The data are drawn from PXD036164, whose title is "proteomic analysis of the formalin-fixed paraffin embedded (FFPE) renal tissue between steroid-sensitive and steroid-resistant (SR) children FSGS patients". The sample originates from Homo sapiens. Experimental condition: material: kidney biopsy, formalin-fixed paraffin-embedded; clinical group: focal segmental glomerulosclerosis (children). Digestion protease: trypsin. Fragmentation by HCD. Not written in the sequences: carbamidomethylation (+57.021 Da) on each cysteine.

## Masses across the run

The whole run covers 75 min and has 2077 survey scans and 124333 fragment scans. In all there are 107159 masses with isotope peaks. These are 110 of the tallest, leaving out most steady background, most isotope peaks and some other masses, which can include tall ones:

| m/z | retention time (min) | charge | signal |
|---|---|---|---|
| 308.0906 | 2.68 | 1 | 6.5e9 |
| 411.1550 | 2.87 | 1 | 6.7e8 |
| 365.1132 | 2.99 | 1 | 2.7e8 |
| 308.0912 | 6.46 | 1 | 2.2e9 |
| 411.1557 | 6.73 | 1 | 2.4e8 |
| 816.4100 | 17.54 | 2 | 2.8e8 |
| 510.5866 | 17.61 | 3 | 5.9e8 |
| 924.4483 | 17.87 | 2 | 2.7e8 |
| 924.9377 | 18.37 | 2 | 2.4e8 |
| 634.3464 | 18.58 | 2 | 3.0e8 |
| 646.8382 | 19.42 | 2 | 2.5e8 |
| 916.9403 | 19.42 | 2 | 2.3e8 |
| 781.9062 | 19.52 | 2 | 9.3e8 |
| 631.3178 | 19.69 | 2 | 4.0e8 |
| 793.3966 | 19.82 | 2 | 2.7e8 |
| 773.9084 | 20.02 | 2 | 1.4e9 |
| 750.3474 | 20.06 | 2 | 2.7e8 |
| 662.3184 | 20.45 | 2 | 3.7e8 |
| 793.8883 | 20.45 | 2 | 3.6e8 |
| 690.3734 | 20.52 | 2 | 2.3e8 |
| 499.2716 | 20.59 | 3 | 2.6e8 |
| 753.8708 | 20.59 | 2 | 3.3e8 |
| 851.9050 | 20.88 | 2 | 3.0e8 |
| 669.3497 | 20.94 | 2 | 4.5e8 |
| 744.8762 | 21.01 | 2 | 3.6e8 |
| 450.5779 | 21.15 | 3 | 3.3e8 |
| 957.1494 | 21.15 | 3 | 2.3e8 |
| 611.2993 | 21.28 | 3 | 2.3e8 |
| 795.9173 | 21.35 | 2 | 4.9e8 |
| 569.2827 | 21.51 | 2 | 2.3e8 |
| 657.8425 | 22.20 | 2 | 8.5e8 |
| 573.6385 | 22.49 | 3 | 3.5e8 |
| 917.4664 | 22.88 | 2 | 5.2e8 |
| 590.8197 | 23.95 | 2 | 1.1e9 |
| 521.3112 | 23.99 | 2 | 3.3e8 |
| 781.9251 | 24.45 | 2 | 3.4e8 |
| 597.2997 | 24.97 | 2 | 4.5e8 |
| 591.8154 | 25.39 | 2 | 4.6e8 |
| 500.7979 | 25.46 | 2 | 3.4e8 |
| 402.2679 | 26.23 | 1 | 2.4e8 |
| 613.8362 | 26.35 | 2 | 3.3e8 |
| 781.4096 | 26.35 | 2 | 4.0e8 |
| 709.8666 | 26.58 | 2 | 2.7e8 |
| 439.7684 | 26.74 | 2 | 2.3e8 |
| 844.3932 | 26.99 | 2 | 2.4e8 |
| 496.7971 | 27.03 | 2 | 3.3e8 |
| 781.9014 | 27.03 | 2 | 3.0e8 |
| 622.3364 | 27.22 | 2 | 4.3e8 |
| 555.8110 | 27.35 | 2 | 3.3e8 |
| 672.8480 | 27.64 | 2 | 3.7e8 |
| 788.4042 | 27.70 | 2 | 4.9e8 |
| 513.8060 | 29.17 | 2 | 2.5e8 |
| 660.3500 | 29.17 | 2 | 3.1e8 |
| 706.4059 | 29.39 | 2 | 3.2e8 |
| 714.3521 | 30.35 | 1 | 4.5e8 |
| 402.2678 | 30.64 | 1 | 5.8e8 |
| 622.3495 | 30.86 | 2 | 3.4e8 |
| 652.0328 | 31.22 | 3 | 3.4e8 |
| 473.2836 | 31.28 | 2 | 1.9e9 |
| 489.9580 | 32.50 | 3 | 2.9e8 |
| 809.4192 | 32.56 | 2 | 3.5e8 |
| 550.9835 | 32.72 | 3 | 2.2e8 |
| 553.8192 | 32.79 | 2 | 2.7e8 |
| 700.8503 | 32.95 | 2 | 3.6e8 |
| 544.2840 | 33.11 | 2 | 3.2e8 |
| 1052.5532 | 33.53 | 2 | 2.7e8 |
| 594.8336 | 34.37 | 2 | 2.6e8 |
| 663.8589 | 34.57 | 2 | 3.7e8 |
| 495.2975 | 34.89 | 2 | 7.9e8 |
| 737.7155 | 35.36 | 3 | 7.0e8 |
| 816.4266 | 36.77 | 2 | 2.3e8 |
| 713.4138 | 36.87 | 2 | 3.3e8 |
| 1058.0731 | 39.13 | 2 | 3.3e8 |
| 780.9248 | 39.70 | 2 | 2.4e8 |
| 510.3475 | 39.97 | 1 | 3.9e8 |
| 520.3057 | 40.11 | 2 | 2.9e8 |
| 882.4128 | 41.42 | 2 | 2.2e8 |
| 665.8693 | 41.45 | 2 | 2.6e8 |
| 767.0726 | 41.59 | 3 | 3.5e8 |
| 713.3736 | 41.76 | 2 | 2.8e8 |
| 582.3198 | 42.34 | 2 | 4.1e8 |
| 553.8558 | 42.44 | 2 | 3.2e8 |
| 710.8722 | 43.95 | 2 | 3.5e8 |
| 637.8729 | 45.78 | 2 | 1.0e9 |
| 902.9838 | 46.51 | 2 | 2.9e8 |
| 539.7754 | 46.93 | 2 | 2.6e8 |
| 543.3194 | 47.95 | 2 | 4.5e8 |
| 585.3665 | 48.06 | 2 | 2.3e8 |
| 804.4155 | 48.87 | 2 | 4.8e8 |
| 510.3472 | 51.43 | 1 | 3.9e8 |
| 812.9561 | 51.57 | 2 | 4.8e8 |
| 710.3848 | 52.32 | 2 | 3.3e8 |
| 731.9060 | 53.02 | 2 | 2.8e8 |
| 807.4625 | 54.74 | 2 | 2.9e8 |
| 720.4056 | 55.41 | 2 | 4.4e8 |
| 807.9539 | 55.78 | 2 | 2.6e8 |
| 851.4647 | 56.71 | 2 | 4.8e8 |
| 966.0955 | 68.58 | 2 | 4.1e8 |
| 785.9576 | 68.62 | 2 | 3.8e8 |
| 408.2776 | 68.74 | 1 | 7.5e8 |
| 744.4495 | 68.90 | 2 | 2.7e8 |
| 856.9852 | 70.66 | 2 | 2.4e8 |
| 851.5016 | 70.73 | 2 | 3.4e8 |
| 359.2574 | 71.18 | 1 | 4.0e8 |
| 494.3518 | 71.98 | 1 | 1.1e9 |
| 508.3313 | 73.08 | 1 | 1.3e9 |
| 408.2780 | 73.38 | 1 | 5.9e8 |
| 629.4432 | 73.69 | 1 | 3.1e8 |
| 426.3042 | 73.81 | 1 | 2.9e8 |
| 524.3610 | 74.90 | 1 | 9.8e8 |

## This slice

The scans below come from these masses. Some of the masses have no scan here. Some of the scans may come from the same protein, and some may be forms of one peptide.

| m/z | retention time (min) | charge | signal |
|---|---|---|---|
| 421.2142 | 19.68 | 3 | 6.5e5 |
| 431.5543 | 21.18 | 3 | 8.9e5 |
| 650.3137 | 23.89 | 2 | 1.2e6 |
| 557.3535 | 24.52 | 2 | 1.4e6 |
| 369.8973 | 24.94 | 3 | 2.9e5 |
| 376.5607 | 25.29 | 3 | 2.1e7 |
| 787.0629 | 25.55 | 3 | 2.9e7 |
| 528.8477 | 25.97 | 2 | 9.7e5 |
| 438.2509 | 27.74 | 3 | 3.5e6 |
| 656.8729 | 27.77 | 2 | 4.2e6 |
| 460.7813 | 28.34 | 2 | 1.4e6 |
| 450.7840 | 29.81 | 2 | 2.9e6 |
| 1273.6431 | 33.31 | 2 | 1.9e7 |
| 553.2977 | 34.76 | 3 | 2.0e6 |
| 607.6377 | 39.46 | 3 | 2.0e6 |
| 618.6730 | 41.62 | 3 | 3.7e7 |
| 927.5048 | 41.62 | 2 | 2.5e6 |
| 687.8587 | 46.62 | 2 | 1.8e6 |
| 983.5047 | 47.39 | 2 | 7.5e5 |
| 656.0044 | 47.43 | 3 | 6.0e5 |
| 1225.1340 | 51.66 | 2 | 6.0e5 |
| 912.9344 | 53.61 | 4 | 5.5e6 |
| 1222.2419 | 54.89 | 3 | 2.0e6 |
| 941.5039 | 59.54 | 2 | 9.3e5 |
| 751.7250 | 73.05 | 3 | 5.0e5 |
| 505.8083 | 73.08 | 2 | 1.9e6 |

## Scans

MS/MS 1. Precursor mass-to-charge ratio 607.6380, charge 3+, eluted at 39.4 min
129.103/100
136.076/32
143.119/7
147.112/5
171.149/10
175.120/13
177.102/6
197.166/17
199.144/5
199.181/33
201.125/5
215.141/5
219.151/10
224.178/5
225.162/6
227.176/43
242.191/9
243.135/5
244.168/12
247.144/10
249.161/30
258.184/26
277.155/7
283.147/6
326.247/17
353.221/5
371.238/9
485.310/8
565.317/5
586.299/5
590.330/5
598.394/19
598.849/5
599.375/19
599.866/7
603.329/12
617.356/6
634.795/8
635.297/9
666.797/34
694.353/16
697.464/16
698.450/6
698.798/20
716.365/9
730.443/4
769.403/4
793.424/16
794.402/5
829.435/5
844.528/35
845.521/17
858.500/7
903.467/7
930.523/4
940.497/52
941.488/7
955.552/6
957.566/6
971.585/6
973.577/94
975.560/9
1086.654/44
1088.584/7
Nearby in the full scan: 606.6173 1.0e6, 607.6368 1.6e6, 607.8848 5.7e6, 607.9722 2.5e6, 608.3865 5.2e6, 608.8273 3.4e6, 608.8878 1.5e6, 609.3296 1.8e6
Possible sequences:
- LLVVPM[+15.9949]DGSHWFTM[+15.9949]R	0.90
What each peak is: y1 175.12, a2 199.18, b2 227.18, b3 326.25, precursor-64^3 586.30, y11-64^2 666.80, y11^2 698.80

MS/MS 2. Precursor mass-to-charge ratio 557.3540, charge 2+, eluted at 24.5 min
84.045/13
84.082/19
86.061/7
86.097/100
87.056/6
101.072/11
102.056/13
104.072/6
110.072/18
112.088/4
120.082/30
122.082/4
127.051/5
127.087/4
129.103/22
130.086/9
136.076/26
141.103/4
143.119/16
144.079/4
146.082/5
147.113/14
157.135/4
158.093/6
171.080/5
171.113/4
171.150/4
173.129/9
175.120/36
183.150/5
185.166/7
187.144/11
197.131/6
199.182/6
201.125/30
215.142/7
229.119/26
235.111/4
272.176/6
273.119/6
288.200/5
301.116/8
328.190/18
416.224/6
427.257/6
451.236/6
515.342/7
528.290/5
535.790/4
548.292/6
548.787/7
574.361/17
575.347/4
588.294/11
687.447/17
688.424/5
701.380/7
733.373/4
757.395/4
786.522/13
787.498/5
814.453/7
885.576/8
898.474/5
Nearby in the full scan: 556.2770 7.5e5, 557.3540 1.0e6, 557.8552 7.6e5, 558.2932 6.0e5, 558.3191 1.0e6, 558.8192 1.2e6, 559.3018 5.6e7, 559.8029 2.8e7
Possible sequences:
- DIVVLGVEK[+14.0157]K	0.65
- DIVVLGVE[+14.0157]KK	0.20
- other	0.15
Positional isomers that this scan does not fully resolve.
What each peak is for the leading candidate: imm(E-18) 84.05, imm(K-17) 84.08, imm(L/I) 86.10, imm(E) 102.06, y1-18 129.10, y1-17 130.09, y1 147.11, a2 201.13, b2 229.12, b3 328.19, b4 427.26, y5 574.36, y6 687.45, y7 786.52, y8 885.58

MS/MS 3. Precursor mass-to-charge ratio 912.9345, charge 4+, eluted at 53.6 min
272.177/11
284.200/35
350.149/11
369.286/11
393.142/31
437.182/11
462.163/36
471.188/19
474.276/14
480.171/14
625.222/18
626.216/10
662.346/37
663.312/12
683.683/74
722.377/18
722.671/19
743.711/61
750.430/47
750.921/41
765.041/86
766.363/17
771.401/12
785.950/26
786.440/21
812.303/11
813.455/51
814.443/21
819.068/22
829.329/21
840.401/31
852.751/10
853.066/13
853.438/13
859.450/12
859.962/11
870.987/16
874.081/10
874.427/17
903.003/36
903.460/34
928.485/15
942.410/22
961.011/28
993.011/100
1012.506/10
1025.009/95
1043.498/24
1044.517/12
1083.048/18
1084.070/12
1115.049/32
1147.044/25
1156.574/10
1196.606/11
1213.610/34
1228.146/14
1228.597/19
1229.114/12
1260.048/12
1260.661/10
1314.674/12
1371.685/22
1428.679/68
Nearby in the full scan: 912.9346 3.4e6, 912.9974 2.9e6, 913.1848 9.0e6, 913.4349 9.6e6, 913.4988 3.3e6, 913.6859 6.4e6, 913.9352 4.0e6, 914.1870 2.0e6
Possible sequences:
- NDYSYWLSTPEPM[+15.9949]PMSM[+31.9898]APITGENIRPFISR	0.20
- NDYSYWLSTPEPM[+15.9949]PM[+31.9898]SMAPITGENIRPFISR	0.10
- other	0.70
Positional isomers that this scan does not fully resolve.
What each peak is for the leading candidate: b3 393.14, internal SYW 437.18, b4-18 462.16, internal PEPM[+15.9949] 471.19, b4 480.17, b5-18 625.22, b5-17 626.22, y18^3 683.68, y13^2 750.43, y20^3 765.04, y14^2 785.95, b6-17 812.30, b6 829.33, y22^3 840.40, y23^3 874.08, b7 942.41, y18^2 1025.01, y20^2 1147.04

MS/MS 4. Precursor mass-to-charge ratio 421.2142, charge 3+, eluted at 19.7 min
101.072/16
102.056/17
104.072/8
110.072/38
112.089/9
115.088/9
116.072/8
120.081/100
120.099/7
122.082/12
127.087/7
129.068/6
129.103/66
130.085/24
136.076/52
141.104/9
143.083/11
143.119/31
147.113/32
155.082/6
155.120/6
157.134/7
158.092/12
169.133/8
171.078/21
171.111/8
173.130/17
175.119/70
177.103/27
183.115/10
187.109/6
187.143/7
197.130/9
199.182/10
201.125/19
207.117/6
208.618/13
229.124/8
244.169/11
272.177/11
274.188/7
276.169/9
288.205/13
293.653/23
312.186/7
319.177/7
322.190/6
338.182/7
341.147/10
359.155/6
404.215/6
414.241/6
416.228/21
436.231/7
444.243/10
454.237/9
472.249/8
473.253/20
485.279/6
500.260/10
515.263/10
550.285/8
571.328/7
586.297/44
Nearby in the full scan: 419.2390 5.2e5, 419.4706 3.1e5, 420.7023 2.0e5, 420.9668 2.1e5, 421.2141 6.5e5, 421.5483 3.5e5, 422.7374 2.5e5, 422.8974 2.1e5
Possible sequences:
- GFP[+15.9949]GTSLP[+15.9949]GPSGR	0.35
- other	0.65
What each peak is: imm(R-17) 112.09, imm(F) 120.08, y1-17 158.09, y1 175.12, a2 177.10, y4^2 208.62, y6^2 293.65, y3 319.18, y4 416.23, y5 473.25, y6 586.30

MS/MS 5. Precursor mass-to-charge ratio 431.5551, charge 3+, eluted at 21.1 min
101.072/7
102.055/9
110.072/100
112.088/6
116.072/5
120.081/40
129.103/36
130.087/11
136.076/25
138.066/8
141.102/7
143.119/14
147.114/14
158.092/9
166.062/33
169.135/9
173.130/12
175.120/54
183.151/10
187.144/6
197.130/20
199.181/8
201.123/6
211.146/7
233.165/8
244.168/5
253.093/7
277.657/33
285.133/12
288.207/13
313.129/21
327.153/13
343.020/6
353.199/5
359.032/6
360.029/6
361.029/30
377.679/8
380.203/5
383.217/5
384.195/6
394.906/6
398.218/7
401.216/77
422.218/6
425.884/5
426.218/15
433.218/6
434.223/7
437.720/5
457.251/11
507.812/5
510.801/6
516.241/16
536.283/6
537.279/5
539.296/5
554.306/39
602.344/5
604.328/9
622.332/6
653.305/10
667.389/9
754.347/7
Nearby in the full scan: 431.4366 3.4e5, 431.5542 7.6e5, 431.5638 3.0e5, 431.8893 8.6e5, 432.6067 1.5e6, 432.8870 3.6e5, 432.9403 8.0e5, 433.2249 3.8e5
Possible sequences:
- [+27.9949]-HFILTHDPER	0.85
- other	0.15
What each peak is: imm(E) 102.06, imm(H) 110.07, imm(R-17) 112.09, imm(F) 120.08, a1 138.07, y1-17 158.09, b1 166.06, y1 175.12, internal HD 253.09, a2 285.13, b2 313.13, y5^2 327.15, y6^2 377.68, b6-18^2 380.20, y3-17 384.20, a3 398.22, y3 401.22, b3 426.22, y7^2 434.22, b7-18^2 437.72, y4 516.24, b4 539.30, b5-18 622.33, y5 653.31, y6 754.35

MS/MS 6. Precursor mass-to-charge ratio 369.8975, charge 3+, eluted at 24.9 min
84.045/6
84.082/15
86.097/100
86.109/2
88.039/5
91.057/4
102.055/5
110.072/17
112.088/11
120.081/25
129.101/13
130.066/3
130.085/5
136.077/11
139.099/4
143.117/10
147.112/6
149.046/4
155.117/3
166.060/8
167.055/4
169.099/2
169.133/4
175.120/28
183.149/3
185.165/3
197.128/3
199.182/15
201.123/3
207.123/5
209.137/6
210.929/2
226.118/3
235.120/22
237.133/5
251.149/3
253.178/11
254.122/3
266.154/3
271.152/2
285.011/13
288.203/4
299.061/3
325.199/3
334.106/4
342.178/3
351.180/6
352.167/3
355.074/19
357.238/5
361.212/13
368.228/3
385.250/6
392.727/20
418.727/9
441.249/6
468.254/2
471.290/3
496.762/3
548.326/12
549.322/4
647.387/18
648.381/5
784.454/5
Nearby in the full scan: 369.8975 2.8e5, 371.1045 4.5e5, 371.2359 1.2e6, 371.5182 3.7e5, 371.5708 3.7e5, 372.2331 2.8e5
Possible sequences:
- ILPHVYPIR	0.99
What each peak is: imm(L/I) 86.10, imm(H) 110.07, imm(R-17) 112.09, imm(Y) 136.08, y1 175.12, a2 199.18, internal PH-28 207.12, internal PH 235.12, internal HV 237.13, y4-17^2 266.15, y2 288.20, y3-17 368.23, y3 385.25, y6^2 392.73, y7^2 441.25, y4 548.33, y5 647.39, y6 784.45

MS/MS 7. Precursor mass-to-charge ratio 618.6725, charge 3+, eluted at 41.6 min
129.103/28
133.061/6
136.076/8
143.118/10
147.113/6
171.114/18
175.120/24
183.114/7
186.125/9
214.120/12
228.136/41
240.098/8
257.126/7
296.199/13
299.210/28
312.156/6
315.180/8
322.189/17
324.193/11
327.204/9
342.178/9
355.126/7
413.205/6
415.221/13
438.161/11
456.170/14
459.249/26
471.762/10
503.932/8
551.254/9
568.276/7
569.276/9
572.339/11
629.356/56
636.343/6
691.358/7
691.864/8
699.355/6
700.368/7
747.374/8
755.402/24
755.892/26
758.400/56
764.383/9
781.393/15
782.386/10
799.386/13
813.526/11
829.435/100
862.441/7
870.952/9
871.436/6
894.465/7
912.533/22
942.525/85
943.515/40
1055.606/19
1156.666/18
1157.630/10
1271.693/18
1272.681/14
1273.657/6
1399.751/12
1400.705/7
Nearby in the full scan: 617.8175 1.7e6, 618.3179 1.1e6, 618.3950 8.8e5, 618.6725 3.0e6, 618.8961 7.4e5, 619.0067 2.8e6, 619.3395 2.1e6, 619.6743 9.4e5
Possible sequences:
- IGGVQQDTILAEGLHFR	0.99
What each peak is: a2 143.12, b2 171.11, y1 175.12, internal GGV 214.12, b3 228.14, internal QQ 257.13, a4 299.21, y5^2 315.18, y2 322.19, b4 327.20, internal GGVQ 342.18, y7^2 415.22, y3 459.25, y8^2 471.76, y4 572.34, y5 629.36, y11^2 636.34, y12-18^2 691.36, y12-17^2 691.86, y12^2 700.37, y13-18^2 755.40, y13-17^2 755.89, y6 758.40, b8-18 781.39, b8 799.39, y7 829.44, y16-17^2 862.44, y16^2 870.95, b9-18 894.47, y8 942.53, y9 1055.61, y10 1156.67, y11 1271.69, y12 1399.75

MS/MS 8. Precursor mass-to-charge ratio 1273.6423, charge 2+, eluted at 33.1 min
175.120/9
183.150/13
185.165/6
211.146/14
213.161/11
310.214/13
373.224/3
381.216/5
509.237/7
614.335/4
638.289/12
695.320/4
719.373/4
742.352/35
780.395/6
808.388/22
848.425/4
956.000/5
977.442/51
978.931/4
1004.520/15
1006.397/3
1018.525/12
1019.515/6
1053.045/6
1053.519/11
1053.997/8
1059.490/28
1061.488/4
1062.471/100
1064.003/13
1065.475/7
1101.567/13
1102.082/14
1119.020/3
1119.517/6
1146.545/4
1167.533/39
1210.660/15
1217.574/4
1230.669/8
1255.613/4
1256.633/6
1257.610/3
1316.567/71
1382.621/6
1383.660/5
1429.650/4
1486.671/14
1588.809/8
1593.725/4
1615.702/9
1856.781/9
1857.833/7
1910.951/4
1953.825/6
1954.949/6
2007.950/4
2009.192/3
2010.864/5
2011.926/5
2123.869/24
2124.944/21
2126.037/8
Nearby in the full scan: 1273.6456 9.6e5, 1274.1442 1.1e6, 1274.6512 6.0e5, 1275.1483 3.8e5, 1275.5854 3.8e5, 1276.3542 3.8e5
Possible sequences:
- IVPLP[+15.9949]GPP[+15.9949]GAEGLP[+15.9949]GSP[+15.9949]GFP[+15.9949]GPQGDR	0.35
- other	0.65
What each peak is: y1 175.12, a2 185.17, b2 213.16, b3 310.21, y7 742.35, y20^2 977.44, y10 1059.49, y22^2 1062.47, y23^2 1119.02, y23^2 isotope 1119.52, y24^2 1167.53, b13 1230.67, y13 1316.57, y14 1429.65, y15 1486.67, y16 1615.70, y21 2010.86

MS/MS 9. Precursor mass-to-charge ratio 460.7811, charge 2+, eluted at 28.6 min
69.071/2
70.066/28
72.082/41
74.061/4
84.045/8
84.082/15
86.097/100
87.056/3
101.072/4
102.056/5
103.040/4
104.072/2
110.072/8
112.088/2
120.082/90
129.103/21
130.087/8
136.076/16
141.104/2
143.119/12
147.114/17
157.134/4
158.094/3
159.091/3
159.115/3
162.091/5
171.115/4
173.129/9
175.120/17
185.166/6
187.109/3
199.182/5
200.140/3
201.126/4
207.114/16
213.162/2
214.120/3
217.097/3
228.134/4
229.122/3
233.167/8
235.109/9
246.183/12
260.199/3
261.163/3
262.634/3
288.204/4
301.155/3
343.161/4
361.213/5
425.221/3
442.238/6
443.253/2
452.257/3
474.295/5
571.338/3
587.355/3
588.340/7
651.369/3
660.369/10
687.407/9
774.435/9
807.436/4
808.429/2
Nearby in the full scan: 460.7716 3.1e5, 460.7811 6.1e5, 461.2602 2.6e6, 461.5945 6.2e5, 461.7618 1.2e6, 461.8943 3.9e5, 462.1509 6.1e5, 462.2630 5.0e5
Possible sequences: not identified

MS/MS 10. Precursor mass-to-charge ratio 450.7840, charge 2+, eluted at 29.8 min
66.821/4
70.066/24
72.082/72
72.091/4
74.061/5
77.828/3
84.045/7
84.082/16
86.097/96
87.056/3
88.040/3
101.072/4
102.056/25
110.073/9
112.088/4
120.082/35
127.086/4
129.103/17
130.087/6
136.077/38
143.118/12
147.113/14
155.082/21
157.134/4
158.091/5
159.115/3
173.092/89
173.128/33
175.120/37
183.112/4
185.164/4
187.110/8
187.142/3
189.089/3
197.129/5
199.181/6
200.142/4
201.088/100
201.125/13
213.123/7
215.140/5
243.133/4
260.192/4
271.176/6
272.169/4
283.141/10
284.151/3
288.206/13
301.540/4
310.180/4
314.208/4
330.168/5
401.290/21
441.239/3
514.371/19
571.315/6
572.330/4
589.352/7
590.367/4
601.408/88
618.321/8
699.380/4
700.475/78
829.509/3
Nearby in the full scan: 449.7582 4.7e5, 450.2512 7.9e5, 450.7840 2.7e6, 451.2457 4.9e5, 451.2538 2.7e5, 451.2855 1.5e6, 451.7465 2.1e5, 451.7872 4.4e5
Possible sequences:
- AQ[+0.9840]VSLLIR	0.99
What each peak is: imm(V) 72.08, imm(L/I) 86.10, imm(R-17) 112.09, y1-17 158.09, internal VS-28 159.12, a2 173.09, internal SL-28 173.13, y1 175.12, internal SL-18 183.11, internal VS 187.11, b2 201.09, internal SL 201.13, y2-17 271.18, y2 288.21, internal SLL 314.21, y3 401.29, y4 514.37, y5 601.41, y6 700.48, y7 829.51

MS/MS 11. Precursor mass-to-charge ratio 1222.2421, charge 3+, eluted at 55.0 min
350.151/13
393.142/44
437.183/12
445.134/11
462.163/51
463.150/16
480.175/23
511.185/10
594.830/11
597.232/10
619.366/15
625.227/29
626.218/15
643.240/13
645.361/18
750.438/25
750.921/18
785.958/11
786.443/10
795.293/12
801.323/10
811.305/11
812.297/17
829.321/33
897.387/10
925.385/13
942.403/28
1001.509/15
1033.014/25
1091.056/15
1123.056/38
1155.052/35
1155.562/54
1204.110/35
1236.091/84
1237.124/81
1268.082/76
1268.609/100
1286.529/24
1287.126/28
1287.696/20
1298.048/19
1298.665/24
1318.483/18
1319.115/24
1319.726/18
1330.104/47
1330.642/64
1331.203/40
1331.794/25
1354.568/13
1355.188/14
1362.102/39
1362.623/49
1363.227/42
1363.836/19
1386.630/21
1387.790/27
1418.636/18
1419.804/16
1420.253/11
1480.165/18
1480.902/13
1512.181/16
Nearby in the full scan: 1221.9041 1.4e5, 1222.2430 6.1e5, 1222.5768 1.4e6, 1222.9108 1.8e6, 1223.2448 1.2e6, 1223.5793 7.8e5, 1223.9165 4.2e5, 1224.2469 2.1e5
Possible sequences: unidentified

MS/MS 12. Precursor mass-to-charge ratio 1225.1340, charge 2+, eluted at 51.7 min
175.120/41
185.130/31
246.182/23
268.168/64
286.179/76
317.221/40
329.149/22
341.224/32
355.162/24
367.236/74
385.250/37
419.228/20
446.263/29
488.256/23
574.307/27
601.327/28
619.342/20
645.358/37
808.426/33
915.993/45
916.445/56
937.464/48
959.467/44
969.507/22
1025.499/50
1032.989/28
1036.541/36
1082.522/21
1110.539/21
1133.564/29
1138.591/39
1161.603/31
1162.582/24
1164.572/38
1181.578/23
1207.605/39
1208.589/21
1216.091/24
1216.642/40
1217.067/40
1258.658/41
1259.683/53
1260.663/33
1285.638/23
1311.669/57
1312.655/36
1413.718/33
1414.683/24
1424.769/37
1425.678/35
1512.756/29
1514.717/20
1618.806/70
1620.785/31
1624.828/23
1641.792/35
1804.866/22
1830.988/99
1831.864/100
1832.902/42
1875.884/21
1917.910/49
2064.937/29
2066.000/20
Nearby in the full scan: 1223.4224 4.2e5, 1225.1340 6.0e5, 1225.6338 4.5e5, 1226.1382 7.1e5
Possible sequences:
- AITVFSPDGHLFQVEYAQEAVK	0.99
What each peak is: b2 185.13, y2 246.18, b3-18 268.17, b3 286.18, y3 317.22, internal AQE 329.15, b4-18 367.24, b4 385.25, y4 446.26, b6-18 601.33, b6 619.34, y6 645.36, y7 808.43, y8 937.46, y17^2 959.47, b10 1025.50, y18^2 1032.99, y9 1036.54, y19^2 1082.52, b11 1138.59, y10 1164.57, b12 1285.64, y11 1311.67, b13 1413.72, y12 1424.77, b14 1512.76, y14 1618.81, b15-17 1624.83, b16 1804.87, y17 1917.91

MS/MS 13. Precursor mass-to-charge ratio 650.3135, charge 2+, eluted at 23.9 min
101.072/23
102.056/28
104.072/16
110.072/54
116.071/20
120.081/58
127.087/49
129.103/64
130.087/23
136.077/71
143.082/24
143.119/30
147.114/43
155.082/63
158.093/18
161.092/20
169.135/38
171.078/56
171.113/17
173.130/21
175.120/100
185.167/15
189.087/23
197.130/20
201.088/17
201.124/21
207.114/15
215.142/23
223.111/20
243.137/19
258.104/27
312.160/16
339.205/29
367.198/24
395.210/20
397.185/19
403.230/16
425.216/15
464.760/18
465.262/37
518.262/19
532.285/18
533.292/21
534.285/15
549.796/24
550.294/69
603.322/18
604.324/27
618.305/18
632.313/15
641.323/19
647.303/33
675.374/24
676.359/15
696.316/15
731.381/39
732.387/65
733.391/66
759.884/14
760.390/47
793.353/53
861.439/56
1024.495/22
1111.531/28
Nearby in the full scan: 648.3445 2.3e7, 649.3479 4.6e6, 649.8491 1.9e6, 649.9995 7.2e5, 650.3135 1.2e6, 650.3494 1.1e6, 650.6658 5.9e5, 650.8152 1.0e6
Possible sequences:
- STSYTLEDLDR	0.99
What each peak is: imm(E) 102.06, imm(Y) 136.08, y1-17 158.09, a2 161.09, b2-18 171.08, y1 175.12, b2 189.09, b3-18 258.10, y3 403.23, y4 518.26, y5 647.30, y6 760.39, y7 861.44, y8 1024.50, y9 1111.53

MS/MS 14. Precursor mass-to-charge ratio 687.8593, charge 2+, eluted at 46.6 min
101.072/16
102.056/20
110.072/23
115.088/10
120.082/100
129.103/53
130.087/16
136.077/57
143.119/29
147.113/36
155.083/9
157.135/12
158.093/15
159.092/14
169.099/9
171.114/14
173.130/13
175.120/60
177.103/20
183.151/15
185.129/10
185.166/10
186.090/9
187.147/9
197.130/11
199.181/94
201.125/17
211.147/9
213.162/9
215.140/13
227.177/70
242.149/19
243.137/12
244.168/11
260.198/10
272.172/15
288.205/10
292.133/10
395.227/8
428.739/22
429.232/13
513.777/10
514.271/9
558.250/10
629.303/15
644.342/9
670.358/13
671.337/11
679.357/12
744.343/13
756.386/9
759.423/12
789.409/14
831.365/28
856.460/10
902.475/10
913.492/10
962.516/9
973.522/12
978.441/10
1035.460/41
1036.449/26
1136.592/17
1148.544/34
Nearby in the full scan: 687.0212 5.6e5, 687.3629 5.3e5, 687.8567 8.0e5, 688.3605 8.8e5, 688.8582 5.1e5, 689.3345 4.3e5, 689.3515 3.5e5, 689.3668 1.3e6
Possible sequences:
- LLLGFSDAM[+31.9898]TFK	0.45
- ILLGFSDAM[+31.9898]TFK	0.45
Mass alone cannot separate the I and L versions.
What each peak is for the leading candidate: imm(F) 120.08, y1-18 129.10, y1-17 130.09, y1 147.11, a2 199.18, b2 227.18, internal GFS 292.13, y3 395.23, y4 558.25, y5 629.30, precursor-17^2 679.36, y6 744.34, y7 831.37, y8 978.44, y9 1035.46, y10 1148.54

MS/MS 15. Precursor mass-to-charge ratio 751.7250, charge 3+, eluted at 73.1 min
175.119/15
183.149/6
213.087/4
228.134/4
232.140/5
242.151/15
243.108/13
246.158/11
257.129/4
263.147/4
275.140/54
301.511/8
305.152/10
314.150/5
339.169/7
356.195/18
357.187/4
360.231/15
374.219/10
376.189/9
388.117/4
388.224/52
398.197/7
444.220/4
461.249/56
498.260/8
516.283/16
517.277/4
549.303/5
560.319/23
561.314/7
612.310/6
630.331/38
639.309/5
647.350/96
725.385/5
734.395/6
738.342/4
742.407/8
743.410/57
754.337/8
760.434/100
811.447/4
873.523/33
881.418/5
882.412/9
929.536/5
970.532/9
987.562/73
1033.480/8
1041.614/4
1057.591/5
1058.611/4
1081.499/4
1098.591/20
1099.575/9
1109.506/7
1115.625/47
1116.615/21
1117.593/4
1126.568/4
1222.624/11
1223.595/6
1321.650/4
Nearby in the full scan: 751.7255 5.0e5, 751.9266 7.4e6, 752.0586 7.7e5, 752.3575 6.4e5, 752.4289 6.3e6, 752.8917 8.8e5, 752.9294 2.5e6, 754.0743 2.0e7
Possible sequences:
- [+27.9949]-IYLTADNLVLNLQDESFTR	0.40
- other	0.60
What each peak is: y1 175.12, b2 305.15, y5 639.31, y6 754.34, y7 882.41, y9 1109.51, y10 1222.62, y11 1321.65

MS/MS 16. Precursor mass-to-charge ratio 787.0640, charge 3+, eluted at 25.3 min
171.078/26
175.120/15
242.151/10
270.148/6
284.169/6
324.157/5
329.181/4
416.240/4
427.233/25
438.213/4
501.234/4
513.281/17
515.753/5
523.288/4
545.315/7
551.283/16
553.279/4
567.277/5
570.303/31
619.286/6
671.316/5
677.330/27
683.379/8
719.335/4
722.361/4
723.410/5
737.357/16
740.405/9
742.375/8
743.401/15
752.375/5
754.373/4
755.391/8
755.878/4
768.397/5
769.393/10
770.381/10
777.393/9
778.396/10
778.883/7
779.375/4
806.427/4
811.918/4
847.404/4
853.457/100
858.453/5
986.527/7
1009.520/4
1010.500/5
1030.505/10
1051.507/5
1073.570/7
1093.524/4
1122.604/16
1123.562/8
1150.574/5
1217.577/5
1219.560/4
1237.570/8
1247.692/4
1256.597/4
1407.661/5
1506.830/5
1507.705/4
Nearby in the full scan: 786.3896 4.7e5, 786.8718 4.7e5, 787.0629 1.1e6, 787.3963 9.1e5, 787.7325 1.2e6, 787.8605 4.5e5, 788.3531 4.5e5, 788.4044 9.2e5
Possible sequences:
- GEP[+15.9949]GPP[+15.9949]GLP[+15.9949]GSVGSP[+15.9949]GVP[+15.9949]GIGPP[+15.9949]GAR	0.30
- other	0.70
What each peak is: internal P[+15.9949]G 171.08, y1 175.12, internal P[+15.9949]GV 270.15, y9^2 427.23, internal P[+15.9949]GSVGS 501.23, y5 513.28, internal P[+15.9949]GPP[+15.9949]GL 551.28, y6-17 553.28, y6 570.30, y7 683.38, b8-18 719.34, b8 737.36, y8 740.41, y17^2 755.39, y18^2 811.92, y9 853.46, b12 1093.52, y12 1122.60, b14-18 1219.56, b14 1237.57, b16 1407.66

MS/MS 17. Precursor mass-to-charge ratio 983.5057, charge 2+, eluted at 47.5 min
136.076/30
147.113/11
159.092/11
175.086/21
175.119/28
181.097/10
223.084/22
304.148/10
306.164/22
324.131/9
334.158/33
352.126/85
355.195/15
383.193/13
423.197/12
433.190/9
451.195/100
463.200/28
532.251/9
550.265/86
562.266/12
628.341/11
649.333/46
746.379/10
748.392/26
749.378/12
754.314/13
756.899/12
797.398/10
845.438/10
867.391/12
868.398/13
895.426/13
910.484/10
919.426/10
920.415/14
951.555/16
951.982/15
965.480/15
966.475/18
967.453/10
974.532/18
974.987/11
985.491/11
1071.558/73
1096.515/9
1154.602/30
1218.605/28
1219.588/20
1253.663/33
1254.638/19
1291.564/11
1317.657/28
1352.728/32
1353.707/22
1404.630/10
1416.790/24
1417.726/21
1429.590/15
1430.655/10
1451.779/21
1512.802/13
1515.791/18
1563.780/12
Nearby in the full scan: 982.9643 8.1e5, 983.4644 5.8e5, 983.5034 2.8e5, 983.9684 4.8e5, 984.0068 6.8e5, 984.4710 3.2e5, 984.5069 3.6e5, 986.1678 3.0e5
Possible sequences:
- [+27.9949]-GHEVVVVM[+15.9949]PEVSWQLGR	0.85
- other	0.15
What each peak is: imm(W) 159.09, y1 175.12, b2 223.08, a3 324.13, b3 352.13, a4 423.20, b4-18 433.19, b4 451.20, b5-18 532.25, b5 550.27, b6 649.33, b7 748.39, b8 895.43, precursor-17^2 974.99, y9 1071.56, y10-64 1154.60, y10 1218.61, y11-64 1253.66, y11 1317.66, y12-64 1352.73, y13 1515.79

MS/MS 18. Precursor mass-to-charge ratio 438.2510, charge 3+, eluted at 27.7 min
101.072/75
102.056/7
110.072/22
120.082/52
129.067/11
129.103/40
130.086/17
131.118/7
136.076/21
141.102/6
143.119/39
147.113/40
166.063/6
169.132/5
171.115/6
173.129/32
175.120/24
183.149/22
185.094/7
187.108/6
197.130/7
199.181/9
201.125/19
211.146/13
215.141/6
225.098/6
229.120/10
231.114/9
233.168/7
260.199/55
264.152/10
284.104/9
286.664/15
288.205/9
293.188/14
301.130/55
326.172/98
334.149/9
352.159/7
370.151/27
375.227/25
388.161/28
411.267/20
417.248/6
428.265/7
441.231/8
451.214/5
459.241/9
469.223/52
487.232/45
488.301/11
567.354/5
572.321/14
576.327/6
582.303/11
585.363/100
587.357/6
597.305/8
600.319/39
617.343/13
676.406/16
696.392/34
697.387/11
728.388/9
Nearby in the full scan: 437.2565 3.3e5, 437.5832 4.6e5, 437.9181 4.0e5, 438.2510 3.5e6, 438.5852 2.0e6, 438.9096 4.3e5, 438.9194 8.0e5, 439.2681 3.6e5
Possible sequences:
- YHSVLQPLDIK	0.99
What each peak is: imm(Q) 101.07, imm(H) 110.07, y1-18 129.10, y1-17 130.09, imm(Y) 136.08, y1 147.11, internal PL-28 183.15, internal SV 187.11, internal LD-28 201.13, internal PL 211.15, internal HS 225.10, internal LD 229.12, y2 260.20, y5^2 293.19, b2 301.13, internal PLD 326.17, b3-18 370.15, y3 375.23, b3 388.16, a4 459.24, b4-18 469.22, b4 487.23, y4 488.30, y5-18 567.35, a5 572.32, b5-18 582.30, y5 585.36, b5 600.32, y6-17 696.39

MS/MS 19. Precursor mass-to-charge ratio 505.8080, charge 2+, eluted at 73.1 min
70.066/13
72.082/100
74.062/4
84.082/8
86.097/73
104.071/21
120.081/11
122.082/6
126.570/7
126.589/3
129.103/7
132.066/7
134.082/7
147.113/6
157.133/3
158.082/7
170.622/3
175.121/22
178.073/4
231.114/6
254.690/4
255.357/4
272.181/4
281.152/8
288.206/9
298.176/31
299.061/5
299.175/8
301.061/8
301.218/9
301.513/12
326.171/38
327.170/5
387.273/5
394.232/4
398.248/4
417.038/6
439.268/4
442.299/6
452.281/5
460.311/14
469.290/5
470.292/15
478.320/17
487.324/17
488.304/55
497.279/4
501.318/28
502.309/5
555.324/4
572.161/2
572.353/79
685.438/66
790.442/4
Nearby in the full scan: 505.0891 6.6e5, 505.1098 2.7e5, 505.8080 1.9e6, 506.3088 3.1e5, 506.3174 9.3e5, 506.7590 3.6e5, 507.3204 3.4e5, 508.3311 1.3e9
Possible sequences: unknown

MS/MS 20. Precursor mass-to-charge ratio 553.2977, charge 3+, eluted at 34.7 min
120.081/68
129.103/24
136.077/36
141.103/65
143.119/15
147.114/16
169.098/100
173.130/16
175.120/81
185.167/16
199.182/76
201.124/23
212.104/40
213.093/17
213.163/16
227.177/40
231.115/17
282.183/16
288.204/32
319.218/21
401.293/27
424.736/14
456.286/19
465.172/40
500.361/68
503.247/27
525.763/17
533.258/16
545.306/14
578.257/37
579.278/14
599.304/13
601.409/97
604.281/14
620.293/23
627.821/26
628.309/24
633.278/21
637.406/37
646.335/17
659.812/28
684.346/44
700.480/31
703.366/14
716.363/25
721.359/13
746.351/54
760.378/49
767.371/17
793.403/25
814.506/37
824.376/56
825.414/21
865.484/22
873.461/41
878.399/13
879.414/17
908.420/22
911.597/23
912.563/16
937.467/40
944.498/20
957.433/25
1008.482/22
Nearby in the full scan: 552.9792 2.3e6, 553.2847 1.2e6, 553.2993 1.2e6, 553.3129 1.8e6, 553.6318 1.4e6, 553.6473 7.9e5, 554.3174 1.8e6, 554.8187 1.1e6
Possible sequences: unassigned

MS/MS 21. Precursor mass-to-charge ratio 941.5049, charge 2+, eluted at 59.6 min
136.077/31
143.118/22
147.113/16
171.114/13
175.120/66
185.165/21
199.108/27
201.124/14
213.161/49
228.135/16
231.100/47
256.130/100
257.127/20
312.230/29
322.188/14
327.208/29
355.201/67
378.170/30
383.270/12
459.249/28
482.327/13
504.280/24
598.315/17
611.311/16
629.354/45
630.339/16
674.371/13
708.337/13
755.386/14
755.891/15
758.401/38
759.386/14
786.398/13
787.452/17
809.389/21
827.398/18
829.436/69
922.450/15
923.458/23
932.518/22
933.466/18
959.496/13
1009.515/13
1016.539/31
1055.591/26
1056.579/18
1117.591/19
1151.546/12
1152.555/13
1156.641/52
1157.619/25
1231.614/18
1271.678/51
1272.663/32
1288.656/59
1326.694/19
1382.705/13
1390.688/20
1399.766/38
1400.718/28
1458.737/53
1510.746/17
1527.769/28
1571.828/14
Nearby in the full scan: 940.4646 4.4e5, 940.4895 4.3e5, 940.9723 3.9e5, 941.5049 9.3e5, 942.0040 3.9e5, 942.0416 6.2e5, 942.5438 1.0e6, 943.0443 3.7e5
Compared with scan 7, the neutral mass is about 28.00 Da heavier. Shared peaks include scan 7's y2, y3, y5, y6, y7, y9, y10 and y11. Shifted by that mass: scan 7's b2 to 199.11, b3 to 256.13, b4 to 355.20, b8 to 827.40.
Possible sequences:
- [+27.9949]-IGGVQQDTILAEGLHFR	0.90
What each peak is: a2 171.11, y1 175.12, b2 199.11, a3 228.14, b3 256.13, internal QQ 257.13, y2 322.19, b4 355.20, y3 459.25, b6 611.31, y5 629.35, b7-18 708.34, y13-18^2 755.39, y13-17^2 755.89, y6 758.40, b8-18 809.39, b8 827.40, y7 829.44, b9-18 922.45, b9-17 923.46, y9 1055.59, y10 1156.64, y11 1271.68, y12-17 1382.71, y13-17 1510.75, y13 1527.77

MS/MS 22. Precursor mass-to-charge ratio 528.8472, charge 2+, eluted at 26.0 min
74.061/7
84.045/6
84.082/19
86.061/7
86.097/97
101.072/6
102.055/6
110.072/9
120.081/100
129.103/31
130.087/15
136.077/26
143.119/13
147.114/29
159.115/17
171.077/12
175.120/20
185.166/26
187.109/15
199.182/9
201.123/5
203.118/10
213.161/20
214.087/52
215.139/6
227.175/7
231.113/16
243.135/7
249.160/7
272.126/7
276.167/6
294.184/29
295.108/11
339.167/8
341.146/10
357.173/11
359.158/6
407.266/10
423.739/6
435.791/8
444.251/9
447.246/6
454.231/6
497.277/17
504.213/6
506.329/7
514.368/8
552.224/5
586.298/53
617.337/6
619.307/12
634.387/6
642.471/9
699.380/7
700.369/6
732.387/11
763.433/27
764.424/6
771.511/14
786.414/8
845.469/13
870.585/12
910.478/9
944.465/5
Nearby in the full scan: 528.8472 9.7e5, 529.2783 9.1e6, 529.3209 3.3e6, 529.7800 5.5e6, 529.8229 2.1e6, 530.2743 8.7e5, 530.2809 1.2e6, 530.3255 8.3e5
Possible sequences:
- SVVEKLILR	0.99
What each peak is: imm(E-18) 84.05, imm(K-17) 84.08, imm(L/I) 86.10, imm(E) 102.06, a2 159.12, y1 175.12, b2 187.11, y7^2 435.79, y4 514.37, y5 642.47, y6 771.51, y7 870.59

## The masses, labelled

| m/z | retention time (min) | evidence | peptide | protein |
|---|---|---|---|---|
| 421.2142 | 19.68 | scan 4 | GFP[+15.9949]GTSLP[+15.9949]GPSGR (only a guess) | COL4A1, if the peptide is right |
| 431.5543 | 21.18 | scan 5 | [+27.9949]-HFILTHDPER | DAO |
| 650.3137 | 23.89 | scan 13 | STSYTLEDLDR | UGT1A9 (or a close relative) |
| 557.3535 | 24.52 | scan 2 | DIVVLGVEK[+14.0157]K (site uncertain) | PSMA7 |
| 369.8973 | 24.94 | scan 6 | ILPHVYPIR | SLC27A1 |
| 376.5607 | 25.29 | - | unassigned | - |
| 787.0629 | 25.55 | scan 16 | GEP[+15.9949]GPP[+15.9949]GLP[+15.9949]GSVGSP[+15.9949]GVP[+15.9949]GIGPP[+15.9949]GAR (only a guess) | COL4A1, if the peptide is right |
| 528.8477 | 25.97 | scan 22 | SVVEKLILR | UGT1A9 (or a close relative) |
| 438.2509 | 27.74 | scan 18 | YHSVLQPLDIK | DAO |
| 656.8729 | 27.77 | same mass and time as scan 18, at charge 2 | YHSVLQPLDIK | DAO |
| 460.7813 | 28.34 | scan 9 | unassigned | - |
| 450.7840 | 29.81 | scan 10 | AQ[+0.9840]VSLLIR | PHB2 |
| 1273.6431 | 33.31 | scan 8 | IVPLP[+15.9949]GPP[+15.9949]GAEGLP[+15.9949]GSP[+15.9949]GFP[+15.9949]GPQGDR (only a guess) | COL4A1, if the peptide is right |
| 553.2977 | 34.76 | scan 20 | unassigned | - |
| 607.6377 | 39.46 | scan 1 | LLVVPM[+15.9949]DGSHWFTM[+15.9949]R | UGT1A9 |
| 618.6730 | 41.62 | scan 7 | IGGVQQDTILAEGLHFR | PHB2 |
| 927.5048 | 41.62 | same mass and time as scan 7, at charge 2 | IGGVQQDTILAEGLHFR | PHB2 |
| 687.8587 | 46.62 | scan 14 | LLLGFSDAM[+31.9898]TFK (I or L uncertain) | UGT1A9 (or a close relative) |
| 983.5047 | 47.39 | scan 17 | [+27.9949]-GHEVVVVM[+15.9949]PEVSWQLGR | UGT1A9 (or a close relative) |
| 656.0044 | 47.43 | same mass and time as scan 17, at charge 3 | [+27.9949]-GHEVVVVM[+15.9949]PEVSWQLGR | UGT1A9 (or a close relative) |
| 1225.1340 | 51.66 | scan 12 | AITVFSPDGHLFQVEYAQEAVK | PSMA7 (or a close relative) |
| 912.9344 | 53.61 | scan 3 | NDYSYWLSTPEPM[+15.9949]PMSM[+31.9898]APITGENIRPFISR (only a guess) | COL4A1, if the peptide is right |
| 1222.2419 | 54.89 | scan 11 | unassigned | - |
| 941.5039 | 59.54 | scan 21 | [+27.9949]-IGGVQQDTILAEGLHFR | PHB2 |
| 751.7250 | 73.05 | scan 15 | [+27.9949]-IYLTADNLVLNLQDESFTR (only a guess) | PHB2, if the peptide is right |
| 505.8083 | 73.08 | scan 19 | unassigned | - |

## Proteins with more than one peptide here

- Scans 1, 13, 14, 17 and 22: 5 peptides of UDP-glucuronosyltransferase 1A9 (UGT1A9, O60656). These scans cover residues 28-68, 78-88 and 193-204 of its 530 residues. 4 of the peptides could also come from a close relative.
- Scans 2 and 12: 2 peptides of Proteasome subunit alpha type-7 (PSMA7, O14818). These scans cover residues 6-27 and 39-48 of its 248 residues. 1 of the peptides could also come from a close relative.
- Scans 5 and 18: 2 peptides of D-amino-acid oxidase (DAO, P14920). These scans cover residues 23-33 and 212-221 of its 347 residues.
- Scans 7, 10 and 21: 2 peptides of Prohibitin-2 (PHB2, Q99623). These scans cover residues 55-71 and 158-165 of its 299 residues. Scan 15 may belong here too.